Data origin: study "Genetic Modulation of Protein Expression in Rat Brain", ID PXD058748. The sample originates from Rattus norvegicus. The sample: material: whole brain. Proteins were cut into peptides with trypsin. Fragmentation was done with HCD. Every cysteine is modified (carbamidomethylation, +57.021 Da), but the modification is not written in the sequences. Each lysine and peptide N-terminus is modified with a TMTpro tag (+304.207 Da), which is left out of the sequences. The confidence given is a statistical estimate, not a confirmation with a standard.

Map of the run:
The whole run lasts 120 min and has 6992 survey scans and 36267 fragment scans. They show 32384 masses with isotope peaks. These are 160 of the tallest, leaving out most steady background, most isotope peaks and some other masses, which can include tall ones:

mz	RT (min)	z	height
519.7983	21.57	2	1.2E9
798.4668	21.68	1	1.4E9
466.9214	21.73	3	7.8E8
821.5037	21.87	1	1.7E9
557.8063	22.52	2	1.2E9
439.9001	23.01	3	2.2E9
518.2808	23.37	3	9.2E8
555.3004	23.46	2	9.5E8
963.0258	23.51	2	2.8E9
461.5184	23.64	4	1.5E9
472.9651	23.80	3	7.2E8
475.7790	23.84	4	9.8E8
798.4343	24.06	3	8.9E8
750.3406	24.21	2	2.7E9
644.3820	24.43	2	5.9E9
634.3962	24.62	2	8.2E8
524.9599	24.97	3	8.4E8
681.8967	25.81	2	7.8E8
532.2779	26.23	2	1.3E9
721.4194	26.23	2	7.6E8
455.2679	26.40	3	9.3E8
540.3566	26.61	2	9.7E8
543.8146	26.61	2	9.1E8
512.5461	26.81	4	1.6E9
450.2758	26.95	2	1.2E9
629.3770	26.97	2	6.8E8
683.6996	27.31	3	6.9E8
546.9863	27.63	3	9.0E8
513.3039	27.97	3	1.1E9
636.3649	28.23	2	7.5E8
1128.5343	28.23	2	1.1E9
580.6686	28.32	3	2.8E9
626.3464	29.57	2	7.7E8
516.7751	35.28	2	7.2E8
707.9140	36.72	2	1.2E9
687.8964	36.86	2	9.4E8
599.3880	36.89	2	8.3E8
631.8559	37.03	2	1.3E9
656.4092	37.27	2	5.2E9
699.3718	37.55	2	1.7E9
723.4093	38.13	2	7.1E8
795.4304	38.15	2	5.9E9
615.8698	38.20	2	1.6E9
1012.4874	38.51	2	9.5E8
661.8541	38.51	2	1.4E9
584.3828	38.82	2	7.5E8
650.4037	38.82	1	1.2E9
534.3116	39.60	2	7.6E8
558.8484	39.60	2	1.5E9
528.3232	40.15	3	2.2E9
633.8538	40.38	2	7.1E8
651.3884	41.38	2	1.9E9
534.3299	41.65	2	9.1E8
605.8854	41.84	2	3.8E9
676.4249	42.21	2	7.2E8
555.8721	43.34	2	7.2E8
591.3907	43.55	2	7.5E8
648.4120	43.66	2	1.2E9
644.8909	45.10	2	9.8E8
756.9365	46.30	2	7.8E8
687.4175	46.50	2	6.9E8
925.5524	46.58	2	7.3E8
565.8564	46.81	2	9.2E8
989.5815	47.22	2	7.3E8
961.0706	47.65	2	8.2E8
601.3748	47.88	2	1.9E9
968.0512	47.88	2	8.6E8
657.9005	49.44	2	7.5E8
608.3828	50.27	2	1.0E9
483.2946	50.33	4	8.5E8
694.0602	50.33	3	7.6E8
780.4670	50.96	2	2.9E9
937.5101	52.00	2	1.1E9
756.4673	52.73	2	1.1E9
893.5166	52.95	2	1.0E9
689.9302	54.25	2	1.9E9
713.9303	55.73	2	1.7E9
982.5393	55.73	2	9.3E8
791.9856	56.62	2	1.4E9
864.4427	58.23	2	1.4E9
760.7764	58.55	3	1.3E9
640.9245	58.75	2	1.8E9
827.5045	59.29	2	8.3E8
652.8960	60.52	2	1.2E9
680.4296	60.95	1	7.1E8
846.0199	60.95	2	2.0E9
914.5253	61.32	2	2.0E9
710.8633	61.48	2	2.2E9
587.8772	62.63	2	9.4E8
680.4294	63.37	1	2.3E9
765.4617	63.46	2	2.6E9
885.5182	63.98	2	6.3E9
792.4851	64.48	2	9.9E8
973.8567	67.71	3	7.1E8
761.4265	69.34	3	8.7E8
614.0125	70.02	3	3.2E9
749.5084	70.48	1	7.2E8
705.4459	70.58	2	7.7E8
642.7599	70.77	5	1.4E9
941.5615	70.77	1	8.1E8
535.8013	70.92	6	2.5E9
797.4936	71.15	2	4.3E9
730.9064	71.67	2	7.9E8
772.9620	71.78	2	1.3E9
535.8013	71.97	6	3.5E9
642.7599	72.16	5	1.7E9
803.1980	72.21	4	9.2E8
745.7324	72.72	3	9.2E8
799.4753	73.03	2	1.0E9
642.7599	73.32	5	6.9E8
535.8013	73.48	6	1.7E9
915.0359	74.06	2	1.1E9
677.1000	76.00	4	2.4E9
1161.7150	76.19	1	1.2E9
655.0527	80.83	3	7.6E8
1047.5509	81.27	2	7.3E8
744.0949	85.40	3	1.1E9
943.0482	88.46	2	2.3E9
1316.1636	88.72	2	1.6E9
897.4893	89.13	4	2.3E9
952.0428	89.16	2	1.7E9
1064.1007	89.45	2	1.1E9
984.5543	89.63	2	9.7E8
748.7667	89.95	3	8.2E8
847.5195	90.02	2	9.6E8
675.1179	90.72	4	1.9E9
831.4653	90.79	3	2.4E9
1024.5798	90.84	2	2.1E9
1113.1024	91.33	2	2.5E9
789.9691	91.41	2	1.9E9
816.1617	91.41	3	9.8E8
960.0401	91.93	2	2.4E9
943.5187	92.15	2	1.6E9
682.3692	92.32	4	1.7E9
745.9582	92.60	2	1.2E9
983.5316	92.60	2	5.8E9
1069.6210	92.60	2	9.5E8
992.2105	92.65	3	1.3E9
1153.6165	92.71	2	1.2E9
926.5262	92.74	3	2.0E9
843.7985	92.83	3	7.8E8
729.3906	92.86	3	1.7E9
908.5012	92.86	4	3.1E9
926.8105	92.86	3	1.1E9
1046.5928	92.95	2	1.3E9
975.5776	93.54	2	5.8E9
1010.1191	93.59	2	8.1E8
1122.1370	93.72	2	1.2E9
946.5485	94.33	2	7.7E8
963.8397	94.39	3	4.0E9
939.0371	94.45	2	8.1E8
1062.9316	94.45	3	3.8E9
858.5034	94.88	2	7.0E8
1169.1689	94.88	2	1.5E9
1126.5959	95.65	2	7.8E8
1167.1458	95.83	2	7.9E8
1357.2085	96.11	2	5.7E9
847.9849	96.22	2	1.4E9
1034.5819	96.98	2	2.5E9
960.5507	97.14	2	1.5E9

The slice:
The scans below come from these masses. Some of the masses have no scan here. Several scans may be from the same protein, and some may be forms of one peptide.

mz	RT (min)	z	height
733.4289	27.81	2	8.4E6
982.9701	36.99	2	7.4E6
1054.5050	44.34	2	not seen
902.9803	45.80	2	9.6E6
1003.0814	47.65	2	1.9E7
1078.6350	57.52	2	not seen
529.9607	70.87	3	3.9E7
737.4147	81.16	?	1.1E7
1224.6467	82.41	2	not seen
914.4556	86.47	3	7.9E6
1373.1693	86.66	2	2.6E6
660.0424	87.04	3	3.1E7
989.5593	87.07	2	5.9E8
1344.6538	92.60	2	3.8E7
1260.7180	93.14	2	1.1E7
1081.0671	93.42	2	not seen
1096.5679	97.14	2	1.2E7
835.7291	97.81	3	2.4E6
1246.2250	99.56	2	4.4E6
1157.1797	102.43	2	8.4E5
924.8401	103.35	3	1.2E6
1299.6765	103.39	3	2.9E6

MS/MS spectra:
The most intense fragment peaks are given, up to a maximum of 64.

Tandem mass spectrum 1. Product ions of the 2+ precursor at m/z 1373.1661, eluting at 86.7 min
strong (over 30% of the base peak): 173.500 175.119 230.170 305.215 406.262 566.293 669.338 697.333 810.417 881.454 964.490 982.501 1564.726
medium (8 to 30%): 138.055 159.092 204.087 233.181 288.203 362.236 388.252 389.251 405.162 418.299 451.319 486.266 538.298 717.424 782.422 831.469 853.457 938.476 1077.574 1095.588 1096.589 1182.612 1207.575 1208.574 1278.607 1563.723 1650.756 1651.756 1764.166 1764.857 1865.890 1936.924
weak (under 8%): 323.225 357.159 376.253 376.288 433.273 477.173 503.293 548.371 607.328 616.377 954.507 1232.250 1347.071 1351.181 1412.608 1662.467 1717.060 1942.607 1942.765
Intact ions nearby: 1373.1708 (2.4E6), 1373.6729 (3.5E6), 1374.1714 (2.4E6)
Assignment: TCMIATISPGMASCENTLNTLR
P(correct): 0.99
Other candidates: none
From: Kinesin-like protein KIF2A (Kif2a, Q9WV63)
Peak annotations:
175.119  y1
288.203  y2
305.215  whole tag
357.159  int(PGMA)
389.251  y3
405.162  int(CMI)
406.262  b1
486.266  y4-NH3
503.293  y4
538.298  a2
566.293  b2
616.377  y5
669.338  a3
697.333  b3
717.424  y6
782.422  a4
810.417  b4
831.469  y7
853.457  a5
881.454  b5
954.507  a6
964.490  b6-H2O
982.501  b6
1077.574  b7-H2O
1095.588  b7
1096.589  b7 isotope
1182.612  b8
1207.575  y10
1208.574  y10 isotope
1278.607  y11
1563.723  y14
1650.756  y15
1651.756  y15 isotope

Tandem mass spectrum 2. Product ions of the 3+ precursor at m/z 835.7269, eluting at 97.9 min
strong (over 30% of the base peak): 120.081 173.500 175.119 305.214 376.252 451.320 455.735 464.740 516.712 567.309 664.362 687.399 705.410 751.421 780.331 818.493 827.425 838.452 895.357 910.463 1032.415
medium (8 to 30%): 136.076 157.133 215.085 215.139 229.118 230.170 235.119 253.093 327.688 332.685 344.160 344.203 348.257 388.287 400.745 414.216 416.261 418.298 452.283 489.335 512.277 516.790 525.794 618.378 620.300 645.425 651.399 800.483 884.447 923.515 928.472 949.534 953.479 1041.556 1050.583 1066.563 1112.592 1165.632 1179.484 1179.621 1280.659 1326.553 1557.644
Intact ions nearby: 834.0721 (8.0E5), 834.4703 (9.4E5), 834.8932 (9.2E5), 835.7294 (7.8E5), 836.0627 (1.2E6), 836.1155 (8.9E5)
Assignment: ALESLMTEFFHDCTTNER
P(correct): 0.99
Other candidates: none
From: Exportin-6 (Xpo6, A6I931)
Peak annotations:
120.081  imm(F)
175.119  y1
305.214  whole tag
348.257  a1
376.252  b1
489.335  b2
516.712  y8^2
618.378  b3
620.300  y5
687.399  b4-H2O
705.410  b4
780.331  y6
800.483  b5-H2O
818.493  b5
895.357  y7
949.534  b6
1032.415  y8
1050.583  b7
1179.484  y9
1179.621  b8
1326.553  y10
Probably co-isolated: FDPYTLAIDVLDSPHTIQR, 3+, precursor 835.78. Ions: y3 416.261, b2 567.309, b3 664.362, y6 751.421, b4 827.425, y7 838.452, b5 928.472, y8 953.479, b6 1041.556, y9 1066.563, b7 1112.592, y10 1165.632, y11 1280.659

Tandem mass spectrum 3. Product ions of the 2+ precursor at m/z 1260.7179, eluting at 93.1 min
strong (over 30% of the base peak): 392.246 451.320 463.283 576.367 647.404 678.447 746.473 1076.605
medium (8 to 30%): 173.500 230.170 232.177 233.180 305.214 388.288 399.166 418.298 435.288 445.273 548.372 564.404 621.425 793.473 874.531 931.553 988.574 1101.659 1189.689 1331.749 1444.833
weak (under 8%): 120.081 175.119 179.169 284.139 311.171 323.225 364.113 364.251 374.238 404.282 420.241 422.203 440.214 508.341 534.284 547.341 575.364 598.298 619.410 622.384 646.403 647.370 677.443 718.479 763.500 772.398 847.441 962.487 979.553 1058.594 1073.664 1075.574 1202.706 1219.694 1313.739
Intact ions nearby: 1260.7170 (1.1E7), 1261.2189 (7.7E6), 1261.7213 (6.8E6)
Assignment: SAIAVQGGLTELPWDGGLK
P(correct): 0.99
Other candidates: none
From: Glycerol-3-phosphate acyltransferase 3 (Gpat3, Q4V8J4)
Peak annotations:
284.139  int(PW)
305.214  whole tag
364.251  a1
392.246  b1
399.166  int(PWD)
435.288  a2
445.273  b2-H2O
451.320  y1
463.283  b2
548.372  a3
564.404  y2
576.367  b3
619.410  a4
621.425  y3
647.404  b4
678.447  y4
718.479  a5
746.473  b5
793.473  y5
874.531  b6
931.553  b7
979.553  y6
988.574  b8
1058.594  y7-H2O
1073.664  a9
1076.605  y7
1101.659  b9
1189.689  y8
1202.706  b10
1313.739  b11-H2O
1331.749  b11
1444.833  b12

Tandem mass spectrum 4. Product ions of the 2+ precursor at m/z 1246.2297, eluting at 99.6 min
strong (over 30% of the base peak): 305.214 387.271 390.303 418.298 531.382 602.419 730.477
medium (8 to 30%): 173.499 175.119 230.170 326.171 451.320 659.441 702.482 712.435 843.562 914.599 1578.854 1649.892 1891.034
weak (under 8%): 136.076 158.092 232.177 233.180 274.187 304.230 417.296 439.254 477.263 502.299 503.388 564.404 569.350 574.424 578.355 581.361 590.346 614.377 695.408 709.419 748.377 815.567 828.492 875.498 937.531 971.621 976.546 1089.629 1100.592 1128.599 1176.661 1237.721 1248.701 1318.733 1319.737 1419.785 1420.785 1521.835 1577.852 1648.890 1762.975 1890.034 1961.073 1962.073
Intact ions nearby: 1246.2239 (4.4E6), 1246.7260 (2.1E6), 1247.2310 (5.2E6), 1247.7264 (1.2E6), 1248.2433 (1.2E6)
Assignment: LLAGALAGTTAASLTYPLDLVR
P(correct): 0.99
Other candidates: none
From: Mitochondrial coenzyme A transporter SLC25A42 (Slc25a42, P0C546)
Peak annotations:
136.076  imm(Y)
158.092  y1-NH3
175.119  y1
274.187  y2
305.214  whole tag
326.171  int(PLD)
387.271  y3
390.303  a1
418.298  b1
439.254  int(PLDL)
502.299  y4
503.388  a2
531.382  b2
574.424  a3
602.419  b3
659.441  b4
695.408  y6-NH3
702.482  a5
712.435  y6
730.477  b5
815.567  a6
843.562  b6
875.498  y7
914.599  b7
971.621  b8
976.546  y8
1089.629  y9
1176.661  y10
1237.721  prec-NH3^2
1318.733  y12
1319.737  y12 isotope
1419.785  y13
1420.785  y13 isotope
1577.852  y15
1648.890  y16
1890.034  y19
1961.073  y20

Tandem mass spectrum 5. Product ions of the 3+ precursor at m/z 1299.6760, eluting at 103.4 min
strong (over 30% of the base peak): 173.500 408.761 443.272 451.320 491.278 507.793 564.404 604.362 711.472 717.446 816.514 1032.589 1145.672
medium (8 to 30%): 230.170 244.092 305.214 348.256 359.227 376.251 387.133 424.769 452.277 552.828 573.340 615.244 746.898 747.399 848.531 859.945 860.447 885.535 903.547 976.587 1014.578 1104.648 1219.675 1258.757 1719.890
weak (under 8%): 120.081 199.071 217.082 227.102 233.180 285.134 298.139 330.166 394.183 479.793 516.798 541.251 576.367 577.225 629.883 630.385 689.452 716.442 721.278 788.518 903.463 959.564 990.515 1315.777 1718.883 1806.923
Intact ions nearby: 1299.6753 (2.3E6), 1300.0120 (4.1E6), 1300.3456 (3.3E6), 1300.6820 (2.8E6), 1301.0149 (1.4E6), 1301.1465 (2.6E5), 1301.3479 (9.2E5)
Assignment: ADIIVSELLGSFADNELSPECLDGAQHFLK
P(correct): 0.99
Other candidates: none
From: Protein arginine N-methyltransferase 5 (Prmt5, A6KGU5)
Peak annotations:
120.081  imm(F)
199.071  int(SE-H2O)
217.082  int(SE)
227.102  int(PE)
244.092  int(NE)
285.134  int(HF)
305.214  whole tag
330.166  int(SEL)
348.256  a1
376.251  b1
387.133  int(PEC)
394.183  int(GAQH)
424.769  y4^2
451.320  y1
491.278  b2
552.828  y7^2
564.404  y2
576.367  a3
604.362  b3
615.244  int(PECLD)
689.452  a4
711.472  y3
717.446  b4
746.898  y10^2
747.399  y10^2 isotope
788.518  a5
816.514  b5
848.531  y4
859.945  y12^2
860.447  y12^2 isotope
885.535  b6-H2O
903.463  y13^2
903.547  b6
959.564  y5-NH3
976.587  y5
1014.578  b7-H2O
1032.589  b7
1104.648  y7
1145.672  b8
1219.675  y8
1258.757  b9
1315.777  b10
1718.883  y12
1719.890  y12 isotope

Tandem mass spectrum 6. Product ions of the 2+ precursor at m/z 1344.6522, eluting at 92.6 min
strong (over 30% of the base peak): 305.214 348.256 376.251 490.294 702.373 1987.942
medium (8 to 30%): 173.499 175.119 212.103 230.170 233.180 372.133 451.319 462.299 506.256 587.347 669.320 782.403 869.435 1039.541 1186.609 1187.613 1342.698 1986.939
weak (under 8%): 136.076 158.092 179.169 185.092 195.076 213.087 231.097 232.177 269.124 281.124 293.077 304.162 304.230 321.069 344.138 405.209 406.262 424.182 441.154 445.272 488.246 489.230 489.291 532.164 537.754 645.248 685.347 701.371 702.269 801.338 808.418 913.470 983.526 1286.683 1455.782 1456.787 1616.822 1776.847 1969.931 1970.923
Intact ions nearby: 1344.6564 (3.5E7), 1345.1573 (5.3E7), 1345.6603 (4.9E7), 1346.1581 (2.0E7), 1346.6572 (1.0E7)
Assignment: ANPDPNCCLGVFGLSLYTTER
P(correct): 0.99
Other candidates: none
From: Transformer-2 protein homolog beta (Tra2b, P62997)
Peak annotations:
136.076  imm(Y)
158.092  y1-NH3
175.119  y1
185.092  int(PD-CO)
212.103  int(NP)
213.087  int(PD)
231.097  int(TE)
304.162  y2
305.214  whole tag
321.069  int(CC)
348.256  a1
372.133  int(PNC)
376.251  b1
405.209  y3
424.182  int(NPDP)
462.299  a2
488.246  y4-H2O
489.230  y4-NH3
490.294  b2
506.256  y4
532.164  int(PNCC)
587.347  b3
645.248  int(PNCCL)
669.320  y5
685.347  b4-NH3
702.269  int(PNCCLG)
702.373  b4
782.403  y6
808.418  y14^2
869.435  y7
913.470  b6
1039.541  y9
1186.609  y10
1187.613  y10 isotope
1342.698  y12
1455.782  y13
1456.787  y13 isotope
1986.939  y17

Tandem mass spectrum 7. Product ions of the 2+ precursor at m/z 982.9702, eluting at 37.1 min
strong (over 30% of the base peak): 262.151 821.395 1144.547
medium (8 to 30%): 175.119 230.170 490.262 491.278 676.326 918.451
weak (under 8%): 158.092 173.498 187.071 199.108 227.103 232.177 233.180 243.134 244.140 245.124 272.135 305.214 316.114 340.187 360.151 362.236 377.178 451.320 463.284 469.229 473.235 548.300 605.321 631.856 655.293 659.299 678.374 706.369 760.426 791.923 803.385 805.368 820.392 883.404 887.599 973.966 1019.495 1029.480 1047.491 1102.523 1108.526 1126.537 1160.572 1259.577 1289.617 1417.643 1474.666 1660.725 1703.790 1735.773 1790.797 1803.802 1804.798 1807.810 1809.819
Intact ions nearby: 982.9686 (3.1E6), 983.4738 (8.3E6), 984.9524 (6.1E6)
Assignment: GEGGTDPELEGELDSR
P(correct): 0.99
Other candidates: none
From: Anaphase-promoting complex subunit 2 (Anapc2, F7EWF8)
Peak annotations:
158.092  y1-NH3
175.119  y1
187.071  int(EG)
199.108  int(PE-CO)
227.103  int(PE)
243.134  int(EL)
244.140  y2-H2O
245.124  y2-NH3
262.151  y2
305.214  whole tag
316.114  int(EGE)
340.187  int(PEL)
360.151  y3-NH3
362.236  b1
377.178  y3
463.284  a2
469.229  int(PELE)
473.235  y4-NH3
490.262  y4
491.278  b2
548.300  b3
605.321  b4
655.293  int(PELEGE)
659.299  y6-NH3
676.326  y6
678.374  a5
706.369  b5
803.385  b6-H2O
805.368  y7
821.395  b6
918.451  b7
973.966  prec-H2O^2
1019.495  a8
1029.480  b8-H2O
1047.491  b8
1126.537  y10-H2O
1144.547  y10
1160.572  b9
1259.577  y11
1289.617  b10
1417.643  y13
1474.666  y14
1703.790  b14

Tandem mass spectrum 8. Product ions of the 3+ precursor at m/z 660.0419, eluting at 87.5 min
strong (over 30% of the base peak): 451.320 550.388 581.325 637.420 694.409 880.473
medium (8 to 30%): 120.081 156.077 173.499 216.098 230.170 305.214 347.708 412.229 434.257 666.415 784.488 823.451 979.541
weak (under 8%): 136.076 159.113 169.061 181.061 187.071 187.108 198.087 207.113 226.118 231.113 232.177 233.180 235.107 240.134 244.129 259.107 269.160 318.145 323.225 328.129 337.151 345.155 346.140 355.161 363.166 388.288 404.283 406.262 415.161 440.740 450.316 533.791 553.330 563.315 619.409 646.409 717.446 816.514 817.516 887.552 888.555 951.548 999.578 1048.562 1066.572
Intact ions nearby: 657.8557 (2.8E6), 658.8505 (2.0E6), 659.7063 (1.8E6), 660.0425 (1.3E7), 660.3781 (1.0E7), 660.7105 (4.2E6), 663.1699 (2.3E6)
Assignment: EFIEGVSQFSVK
P(correct): 0.99
Other candidates: none
From: Calcineurin subunit B type 1 (Ppp3r1, P63100)
Peak annotations:
120.081  imm(F)
159.113  int(VS-CO)
169.061  int(EG-H2O)
187.071  int(EG)
187.108  int(VS)
198.087  int(SQ-H2O)
207.113  int(FS-CO)
216.098  int(SQ)
226.118  int(GVS-H2O)
235.107  int(FS)
244.129  int(GVS)
305.214  whole tag
345.155  int(SQF-H2O)
363.166  int(SQF)
406.262  a1
434.257  b1
451.320  y1
550.388  y2
553.330  a2
563.315  b2-H2O
581.325  b2
619.409  y3-H2O
637.420  y3
666.415  a3
694.409  b3
784.488  y4
823.451  b4
880.473  b5
951.548  a6
979.541  b6
999.578  y6
1048.562  b7-H2O
1066.572  b7

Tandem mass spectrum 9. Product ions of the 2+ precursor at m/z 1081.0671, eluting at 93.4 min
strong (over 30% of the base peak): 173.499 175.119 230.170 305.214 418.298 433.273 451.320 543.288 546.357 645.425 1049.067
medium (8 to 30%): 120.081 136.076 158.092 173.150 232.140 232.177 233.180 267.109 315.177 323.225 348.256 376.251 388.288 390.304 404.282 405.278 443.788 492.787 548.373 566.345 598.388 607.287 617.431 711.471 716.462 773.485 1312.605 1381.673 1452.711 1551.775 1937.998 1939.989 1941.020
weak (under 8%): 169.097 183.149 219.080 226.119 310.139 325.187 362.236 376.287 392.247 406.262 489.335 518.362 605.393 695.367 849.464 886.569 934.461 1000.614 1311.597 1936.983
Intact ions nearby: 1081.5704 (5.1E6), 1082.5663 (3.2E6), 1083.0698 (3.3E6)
Assignment: QLVAGINYYLDVEM[Oxidation]GR
P(correct): 0.98
Other candidates: none
From: Cystatin-C (Cst3, P14841)
Peak annotations:
136.076  imm(Y)
158.092  y1-NH3
175.119  y1
232.140  y2
305.214  whole tag
315.177  y3-CH4SO
405.278  a1
433.273  b1
518.362  a2
543.288  y5-CH4SO
546.357  b2
607.287  y5
617.431  a3
645.425  b3
716.462  b4
773.485  b5
886.569  b6
934.461  y8-CH4SO
1000.614  b7
1049.067  prec-CH4SO^2
1381.673  y12-CH4SO
1452.711  y13-CH4SO
1551.775  y14-CH4SO

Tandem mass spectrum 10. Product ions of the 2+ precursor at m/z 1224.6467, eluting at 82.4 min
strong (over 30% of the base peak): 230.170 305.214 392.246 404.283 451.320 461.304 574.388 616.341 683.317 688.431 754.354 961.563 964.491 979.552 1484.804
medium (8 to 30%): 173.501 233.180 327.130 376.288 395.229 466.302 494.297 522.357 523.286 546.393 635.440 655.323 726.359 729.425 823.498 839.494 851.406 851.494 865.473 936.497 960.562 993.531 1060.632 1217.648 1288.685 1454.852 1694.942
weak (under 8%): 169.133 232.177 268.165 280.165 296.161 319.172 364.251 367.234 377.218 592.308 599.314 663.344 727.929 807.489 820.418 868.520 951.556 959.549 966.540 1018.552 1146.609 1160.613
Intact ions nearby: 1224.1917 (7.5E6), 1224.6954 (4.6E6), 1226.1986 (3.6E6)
Assignment: SMCAPLPVAAQSTTLPSLSGR
P(correct): 0.99
Other candidates: none
From: Leucine-rich repeat-containing protein 7 (Lrrc7, P70587)
Peak annotations:
268.165  int(PVA)
305.214  whole tag
319.172  y3
364.251  a1
392.246  b1
523.286  b2
599.314  y6-NH3
616.341  y6
655.323  a3
683.317  b3
726.359  a4
729.425  y7
754.354  b4
851.406  b5
936.497  a6
964.491  b6
1018.552  y10
1146.609  y11
1160.613  b8
1217.648  y12
1288.685  y13
1484.804  y15
1694.942  y17

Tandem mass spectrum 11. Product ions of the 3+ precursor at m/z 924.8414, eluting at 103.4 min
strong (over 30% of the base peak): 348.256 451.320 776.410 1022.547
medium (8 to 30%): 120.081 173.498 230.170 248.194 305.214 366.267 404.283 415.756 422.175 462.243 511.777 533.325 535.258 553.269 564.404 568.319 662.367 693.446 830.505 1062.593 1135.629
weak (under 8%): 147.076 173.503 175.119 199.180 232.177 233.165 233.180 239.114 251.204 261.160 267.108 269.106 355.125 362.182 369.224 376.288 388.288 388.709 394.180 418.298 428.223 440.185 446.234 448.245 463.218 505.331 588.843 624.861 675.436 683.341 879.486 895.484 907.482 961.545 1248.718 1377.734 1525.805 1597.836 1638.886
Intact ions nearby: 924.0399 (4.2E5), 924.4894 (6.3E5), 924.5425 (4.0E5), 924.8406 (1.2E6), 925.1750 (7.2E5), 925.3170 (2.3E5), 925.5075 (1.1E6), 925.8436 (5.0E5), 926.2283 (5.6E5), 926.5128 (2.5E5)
Assignment: VEENFVILFSDLTMHELK
P(correct): 0.99
Other candidates: none
From: Transcription elongation factor SPT5 (Supt5h, A0A8I5ZR84)
Peak annotations:
120.081  imm(F)
233.165  int(LF-CO)
239.114  int(HE-CO)
261.160  int(LF)
267.108  int(HE)
269.106  int(MH)
305.214  whole tag
376.288  a1
404.283  b1
415.756  y4^2
451.320  y1
463.218  int(LFSD)
505.331  a2
533.325  b2
564.404  y2
662.367  b3
675.436  y3-H2O
693.446  y3
776.410  b4
830.505  y4
961.545  y5
1022.547  b6
1062.593  y6
1135.629  b7
1248.718  b8
1377.734  y9
1597.836  b11

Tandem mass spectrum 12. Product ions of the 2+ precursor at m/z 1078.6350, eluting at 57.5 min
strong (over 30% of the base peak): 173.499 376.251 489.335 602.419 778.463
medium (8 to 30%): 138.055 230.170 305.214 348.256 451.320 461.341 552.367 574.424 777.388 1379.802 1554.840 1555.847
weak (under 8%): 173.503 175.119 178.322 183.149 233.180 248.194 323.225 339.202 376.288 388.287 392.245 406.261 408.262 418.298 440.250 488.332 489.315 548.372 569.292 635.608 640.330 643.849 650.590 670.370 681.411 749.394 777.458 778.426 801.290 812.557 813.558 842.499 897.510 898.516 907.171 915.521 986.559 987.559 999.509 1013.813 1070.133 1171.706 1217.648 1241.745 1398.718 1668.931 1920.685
Assignment: ALIPLQTEAHPETK
P(correct): 0.99
Other candidates: none
From: Leucine-rich repeat-containing protein 7 (Lrrc7, P70587)
Peak annotations:
305.214  whole tag
339.202  int(PLQ)
348.256  a1
376.251  b1
440.250  int(PLQT)
451.320  y1
461.341  a2
489.335  b2
552.367  y2
569.292  int(PLQTE)
574.424  a3
602.419  b3
640.330  int(PLQTEA)
681.411  y3
778.463  y4
812.557  b5
813.558  b5 isotope
897.510  y5-H2O
915.521  y5
986.559  y6
987.559  y6 isotope
1241.745  b9
1554.840  y11
1555.847  y11 isotope

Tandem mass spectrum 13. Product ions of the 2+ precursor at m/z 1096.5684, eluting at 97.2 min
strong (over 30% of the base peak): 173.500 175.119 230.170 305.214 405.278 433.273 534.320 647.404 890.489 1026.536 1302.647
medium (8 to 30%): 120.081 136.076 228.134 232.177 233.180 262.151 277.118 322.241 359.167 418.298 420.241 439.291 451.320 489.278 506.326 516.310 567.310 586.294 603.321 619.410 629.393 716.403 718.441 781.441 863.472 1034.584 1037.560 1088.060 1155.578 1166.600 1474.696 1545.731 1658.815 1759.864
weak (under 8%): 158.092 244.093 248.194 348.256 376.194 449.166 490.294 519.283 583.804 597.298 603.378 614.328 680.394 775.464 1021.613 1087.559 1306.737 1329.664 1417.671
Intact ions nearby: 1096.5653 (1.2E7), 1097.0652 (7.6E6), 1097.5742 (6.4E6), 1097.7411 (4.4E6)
Assignment: QTIAGDFEYFLNLNSR
P(correct): 0.99
Other candidates: none
From: Cullin-3 (Cul3, B5DF89)
Peak annotations:
120.081  imm(F)
136.076  imm(Y)
158.092  y1-NH3
175.119  y1
228.134  int(LN)
244.093  int(AGD)
262.151  y2
277.118  int(FE)
305.214  whole tag
359.167  y3-NH3
376.194  y3
405.278  a1
433.273  b1
449.166  int(GDFE)
489.278  y4
506.326  a2
516.310  b2-H2O
534.320  b2
586.294  y5-NH3
603.321  y5
619.410  a3
629.393  b3-H2O
647.404  b3
716.403  y6
718.441  b4
775.464  b5
863.472  y7
890.489  b6
1026.536  y8
1037.560  b7
1087.559  prec-H2O^2
1088.060  prec-NH3^2
1155.578  y9
1166.600  b8
1302.647  y10
1329.664  b9
1417.671  y11
1474.696  y12
1545.731  y13
1658.815  y14
1759.864  y15

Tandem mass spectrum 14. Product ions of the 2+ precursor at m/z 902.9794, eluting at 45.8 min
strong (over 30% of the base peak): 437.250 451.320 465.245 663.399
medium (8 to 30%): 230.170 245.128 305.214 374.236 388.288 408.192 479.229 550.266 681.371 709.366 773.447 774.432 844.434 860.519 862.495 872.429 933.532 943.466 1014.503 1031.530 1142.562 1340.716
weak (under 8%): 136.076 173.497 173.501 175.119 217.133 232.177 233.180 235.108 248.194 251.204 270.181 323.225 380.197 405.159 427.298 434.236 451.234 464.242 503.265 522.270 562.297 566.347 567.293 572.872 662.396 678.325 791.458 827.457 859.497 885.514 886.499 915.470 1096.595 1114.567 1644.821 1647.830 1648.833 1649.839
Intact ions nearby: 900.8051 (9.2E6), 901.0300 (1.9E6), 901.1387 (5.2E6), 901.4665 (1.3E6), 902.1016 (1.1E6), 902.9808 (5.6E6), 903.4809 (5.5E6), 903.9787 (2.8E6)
Assignment: CPFYAAQPDK
P(correct): 0.99
Other candidates: none
From: Heme oxygenase 2 (Hmox2, P23711)
Peak annotations:
136.076  imm(Y)
217.133  int(PF-CO)
235.108  int(YA)
245.128  int(PF)
305.214  whole tag
408.192  int(PFY)
437.250  a1
451.320  y1
465.245  b1
479.229  int(PFYA)
550.266  int(PFYAA)
562.297  b2
566.347  y2
663.399  y3
678.325  int(PFYAAQ)
681.371  a3
709.366  b3
773.447  y4-H2O
774.432  y4-NH3
791.458  y4
844.434  a4
862.495  y5
872.429  b4
915.470  a5
933.532  y6
943.466  b5
1014.503  b6
1096.595  y7
1114.567  a7
1142.562  b7
1340.716  y9

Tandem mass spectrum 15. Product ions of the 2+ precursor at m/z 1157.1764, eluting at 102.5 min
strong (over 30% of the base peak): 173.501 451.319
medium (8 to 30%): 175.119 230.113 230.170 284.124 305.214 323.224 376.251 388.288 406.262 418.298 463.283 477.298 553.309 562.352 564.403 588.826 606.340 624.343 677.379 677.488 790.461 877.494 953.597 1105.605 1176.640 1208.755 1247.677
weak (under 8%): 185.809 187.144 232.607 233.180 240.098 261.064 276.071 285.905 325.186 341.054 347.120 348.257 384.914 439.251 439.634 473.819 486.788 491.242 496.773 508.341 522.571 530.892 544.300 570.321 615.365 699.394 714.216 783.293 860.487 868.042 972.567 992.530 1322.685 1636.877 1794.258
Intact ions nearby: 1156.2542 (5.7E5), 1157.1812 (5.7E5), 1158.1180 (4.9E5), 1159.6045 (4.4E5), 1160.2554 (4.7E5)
Assignment: TAEALSLDAALFELIK
P(correct): 0.99
Other candidates: none
From: Serine/threonine-protein kinase SMG1 (Smg1, A0A8I6GK52)
Peak annotations:
305.214  whole tag
406.262  b1
451.319  y1
477.298  b2
564.403  y2
606.340  b3
677.379  b4
677.488  y3
790.461  b5
877.494  b6
953.597  y5
972.567  b7-H2O
1105.605  b8
1176.640  b9
1208.755  y8
1247.677  b10
1636.877  b13

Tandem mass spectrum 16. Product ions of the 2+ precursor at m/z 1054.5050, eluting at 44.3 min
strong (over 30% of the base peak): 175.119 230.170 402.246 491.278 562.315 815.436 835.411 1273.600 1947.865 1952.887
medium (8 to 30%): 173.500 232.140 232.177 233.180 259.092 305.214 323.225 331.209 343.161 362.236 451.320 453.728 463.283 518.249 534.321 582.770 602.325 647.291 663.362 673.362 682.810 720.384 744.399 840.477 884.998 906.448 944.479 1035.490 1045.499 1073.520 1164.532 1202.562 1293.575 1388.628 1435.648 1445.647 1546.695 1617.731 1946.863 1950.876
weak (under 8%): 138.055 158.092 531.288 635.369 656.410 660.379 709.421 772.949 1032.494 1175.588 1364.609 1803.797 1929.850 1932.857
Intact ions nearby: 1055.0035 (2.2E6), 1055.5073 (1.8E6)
Assignment: GEATGDAEEEAAAAEAVGR
P(correct): 0.99
Other candidates: none
From: Reticulophagy regulator 2 (Retreg2, Q3MHU5)
Peak annotations:
158.092  y1-NH3
175.119  y1
232.140  y2
259.092  int(EE)
305.214  whole tag
331.209  y3
343.161  int(EAAA)
362.236  b1
402.246  y4
463.283  a2
491.278  b2
531.288  y5
534.321  a3
562.315  b3
602.325  y6
635.369  a4
663.362  b4
673.362  y7
720.384  b5
744.399  y8
815.436  y9
835.411  b6
906.448  b7
944.479  y10
1035.490  b8
1045.499  prec-H2O^2
1073.520  y11
1164.532  b9
1202.562  y12
1273.600  y13
1293.575  b10
1364.609  b11
1388.628  y14
1435.648  b12
1445.647  y15
1546.695  y16
1617.731  y17

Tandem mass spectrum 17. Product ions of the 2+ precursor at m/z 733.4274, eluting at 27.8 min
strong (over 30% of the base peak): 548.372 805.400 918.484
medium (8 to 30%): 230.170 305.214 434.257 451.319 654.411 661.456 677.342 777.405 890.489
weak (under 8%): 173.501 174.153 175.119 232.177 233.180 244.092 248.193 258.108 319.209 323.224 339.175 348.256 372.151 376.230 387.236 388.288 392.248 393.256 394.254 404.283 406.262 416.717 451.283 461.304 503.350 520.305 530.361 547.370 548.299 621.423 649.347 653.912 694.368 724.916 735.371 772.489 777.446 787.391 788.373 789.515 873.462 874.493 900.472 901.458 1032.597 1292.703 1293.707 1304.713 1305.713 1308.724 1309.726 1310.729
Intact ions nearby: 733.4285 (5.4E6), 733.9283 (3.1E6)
Assignment: ENEQIPK
P(correct): 0.99
Other candidates: none
From: N-chimaerin (Chn1, P30337)
Peak annotations:
244.092  int(NE)
258.108  int(EQ)
305.214  whole tag
372.151  int(NEQ)
406.262  a1
434.257  b1
451.319  y1
520.305  a2
530.361  y2-H2O
548.299  b2
548.372  y2
649.347  a3
661.456  y3
677.342  b3
724.916  prec-NH3^2
772.489  y4-NH3
777.405  a4
787.391  b4-H2O
788.373  b4-NH3
789.515  y4
805.400  b4
890.489  a5
900.472  b5-H2O
901.458  b5-NH3
918.484  b5
1032.597  y6

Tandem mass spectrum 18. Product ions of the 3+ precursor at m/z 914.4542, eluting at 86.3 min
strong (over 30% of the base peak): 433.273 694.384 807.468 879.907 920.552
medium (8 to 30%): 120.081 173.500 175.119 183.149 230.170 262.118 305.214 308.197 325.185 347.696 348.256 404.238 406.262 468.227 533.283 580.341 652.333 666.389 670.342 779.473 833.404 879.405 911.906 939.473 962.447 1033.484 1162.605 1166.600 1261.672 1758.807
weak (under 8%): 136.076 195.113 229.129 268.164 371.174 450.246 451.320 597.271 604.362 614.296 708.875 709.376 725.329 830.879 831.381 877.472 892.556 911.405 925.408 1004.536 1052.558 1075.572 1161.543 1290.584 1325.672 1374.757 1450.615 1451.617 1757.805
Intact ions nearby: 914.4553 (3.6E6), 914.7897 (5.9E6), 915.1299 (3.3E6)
Assignment: QFNLIPPICEQAEYHM[Oxidation]FQR
P(correct): 0.90
Other candidates: none
From: Voltage-gated potassium channel subunit beta-2 (Kcnab2, P62483)
Peak annotations:
120.081  imm(F)
136.076  imm(Y)
175.119  y1
195.113  int(PP)
262.118  int(FN)
305.214  whole tag
308.197  int(IPP)
371.174  int(PIC)
433.273  b1
450.246  y3
468.227  int(PPIC)
533.283  y4-CH4SO
580.341  b2
597.271  int(PPICE)
666.389  a3
670.342  y5-CH4SO
694.384  b3
725.329  int(PPICEQ)
779.473  a4
807.468  b4
833.404  y6-CH4SO
879.405  y14-CH4SO^2
879.907  y14-CH4SO^2 isotope
892.556  a5
911.405  y14^2
911.906  y14^2 isotope
920.552  b5
962.447  y7-CH4SO
1033.484  y8-CH4SO
1161.543  y9-CH4SO
1290.584  y10-CH4SO
1450.615  y11-CH4SO
1451.617  y11-CH4SO isotope
1757.805  y14-CH4SO
1758.807  y14-CH4SO isotope

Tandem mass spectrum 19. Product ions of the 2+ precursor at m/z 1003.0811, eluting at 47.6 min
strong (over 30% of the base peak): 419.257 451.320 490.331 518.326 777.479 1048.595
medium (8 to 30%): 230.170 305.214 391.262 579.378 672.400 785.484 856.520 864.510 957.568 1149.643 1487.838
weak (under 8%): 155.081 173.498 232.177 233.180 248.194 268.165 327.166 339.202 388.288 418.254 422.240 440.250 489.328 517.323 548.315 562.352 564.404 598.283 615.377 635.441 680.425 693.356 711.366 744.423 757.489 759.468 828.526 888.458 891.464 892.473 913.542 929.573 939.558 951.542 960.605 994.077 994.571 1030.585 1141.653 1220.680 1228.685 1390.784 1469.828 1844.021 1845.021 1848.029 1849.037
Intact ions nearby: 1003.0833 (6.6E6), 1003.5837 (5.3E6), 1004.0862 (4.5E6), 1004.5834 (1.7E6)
Assignment: NVPGLATPSSPTQK
P(correct): 0.99
Other candidates: none
From: Protein phosphatase 6, regulatory subunit 2 (Ppp6r2, A0A0G2JV49)
Peak annotations:
155.081  int(PG)
268.165  int(PGL)
305.214  whole tag
327.166  int(PTQ)
339.202  int(PGLA)
391.262  a1
419.257  b1
440.250  int(PGLAT)
451.320  y1
490.331  a2
518.326  b2
562.352  y2-NH3
579.378  y2
598.283  int(PSSPTQ)
615.377  b3
672.400  b4
680.425  y3
744.423  y12^2
757.489  a5
759.468  y4-H2O
777.479  y4
785.484  b5
828.526  a6
856.520  b6
864.510  y5
929.573  a7
939.558  b7-H2O
951.542  y6
957.568  b7
994.077  prec-H2O^2
994.571  prec-NH3^2
1030.585  y7-H2O
1048.595  y7
1141.653  b9
1149.643  y8
1220.680  y9
1228.685  b10
1390.784  y11
1469.828  y12-H2O
1487.838  y12

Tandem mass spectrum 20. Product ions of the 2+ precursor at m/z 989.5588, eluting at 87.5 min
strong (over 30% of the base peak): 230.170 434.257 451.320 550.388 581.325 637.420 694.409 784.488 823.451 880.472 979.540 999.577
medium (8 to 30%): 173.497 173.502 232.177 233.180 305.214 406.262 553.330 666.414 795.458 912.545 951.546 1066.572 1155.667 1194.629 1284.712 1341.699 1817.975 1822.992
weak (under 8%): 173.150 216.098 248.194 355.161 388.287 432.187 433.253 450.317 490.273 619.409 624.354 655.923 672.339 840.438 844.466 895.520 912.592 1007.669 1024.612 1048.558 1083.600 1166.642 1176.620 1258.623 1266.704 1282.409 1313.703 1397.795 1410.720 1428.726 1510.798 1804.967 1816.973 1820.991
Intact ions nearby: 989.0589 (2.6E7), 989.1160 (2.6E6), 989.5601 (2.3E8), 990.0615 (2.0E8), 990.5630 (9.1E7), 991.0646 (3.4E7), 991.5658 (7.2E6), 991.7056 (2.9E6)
Same neutral mass as scan 8, at another charge and at about the same time. Recurring here: that scan's b5, b6, b7, y1, y2, y3, y4 and y6.
Assignment: EFIEGVSQFSVK
P(correct): 0.99
Other candidates: none
From: Calcineurin subunit B type 1 (Ppp3r1, P63100)
Peak annotations:
216.098  int(SQ)
305.214  whole tag
406.262  a1
434.257  b1
451.320  y1
550.388  y2
553.330  a2
581.325  b2
619.409  y3-H2O
637.420  y3
666.414  a3
694.409  b3
784.488  y4
795.458  a4
823.451  b4
880.472  b5
895.520  y5-NH3
912.545  y5
951.546  a6
979.540  b6
999.577  y6
1048.558  b7-H2O
1066.572  b7
1155.667  y8
1166.642  a8
1176.620  b8-H2O
1194.629  b8
1266.704  y9-H2O
1284.712  y9
1313.703  a9
1341.699  b9
1397.795  y10
1410.720  b10-H2O
1428.726  b10

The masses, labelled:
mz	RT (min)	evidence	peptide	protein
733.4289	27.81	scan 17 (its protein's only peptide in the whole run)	ENEQIPK	Chn1 (rests on one peptide)
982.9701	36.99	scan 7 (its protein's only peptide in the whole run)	GEGGTDPELEGELDSR	Anapc2 (rests on one peptide)
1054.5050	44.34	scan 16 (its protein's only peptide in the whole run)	GEATGDAEEEAAAAEAVGR	Retreg2 (rests on one peptide)
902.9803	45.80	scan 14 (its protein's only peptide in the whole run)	CPFYAAQPDK	Hmox2 (rests on one peptide)
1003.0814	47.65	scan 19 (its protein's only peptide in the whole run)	NVPGLATPSSPTQK	Ppp6r2 (rests on one peptide)
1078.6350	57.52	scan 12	ALIPLQTEAHPETK	Lrrc7
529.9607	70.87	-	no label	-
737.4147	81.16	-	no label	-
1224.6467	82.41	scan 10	SMCAPLPVAAQSTTLPSLSGR	Lrrc7
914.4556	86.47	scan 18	QFNLIPPICEQAEYHM[Oxidation]FQR	Kcnab2
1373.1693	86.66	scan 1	TCMIATISPGMASCENTLNTLR	Kif2a
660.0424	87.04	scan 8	EFIEGVSQFSVK	Ppp3r1
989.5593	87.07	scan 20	EFIEGVSQFSVK	Ppp3r1
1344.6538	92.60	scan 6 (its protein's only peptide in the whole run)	ANPDPNCCLGVFGLSLYTTER	Tra2b (rests on one peptide)
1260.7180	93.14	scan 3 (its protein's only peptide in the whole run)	SAIAVQGGLTELPWDGGLK	Gpat3 (rests on one peptide)
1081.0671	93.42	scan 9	QLVAGINYYLDVEM[Oxidation]GR	Cst3
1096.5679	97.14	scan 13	QTIAGDFEYFLNLNSR	Cul3
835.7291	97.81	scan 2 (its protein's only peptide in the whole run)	ALESLMTEFFHDCTTNER	Xpo6 (rests on one peptide)
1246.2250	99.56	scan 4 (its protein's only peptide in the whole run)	LLAGALAGTTAASLTYPLDLVR	Slc25a42 (rests on one peptide)
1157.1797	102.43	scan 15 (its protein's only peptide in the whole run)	TAEALSLDAALFELIK	Smg1 (rests on one peptide)
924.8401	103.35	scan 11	VEENFVILFSDLTMHELK	Supt5h
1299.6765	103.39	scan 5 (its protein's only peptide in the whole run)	ADIIVSELLGSFADNELSPECLDGAQHFLK	Prmt5 (rests on one peptide)

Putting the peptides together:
- Scans 10 and 12: 2 peptides of Leucine-rich repeat-containing protein 7 (Lrrc7, P70587). These scans cover residues 405-418 and 539-559 of its 1490 residues.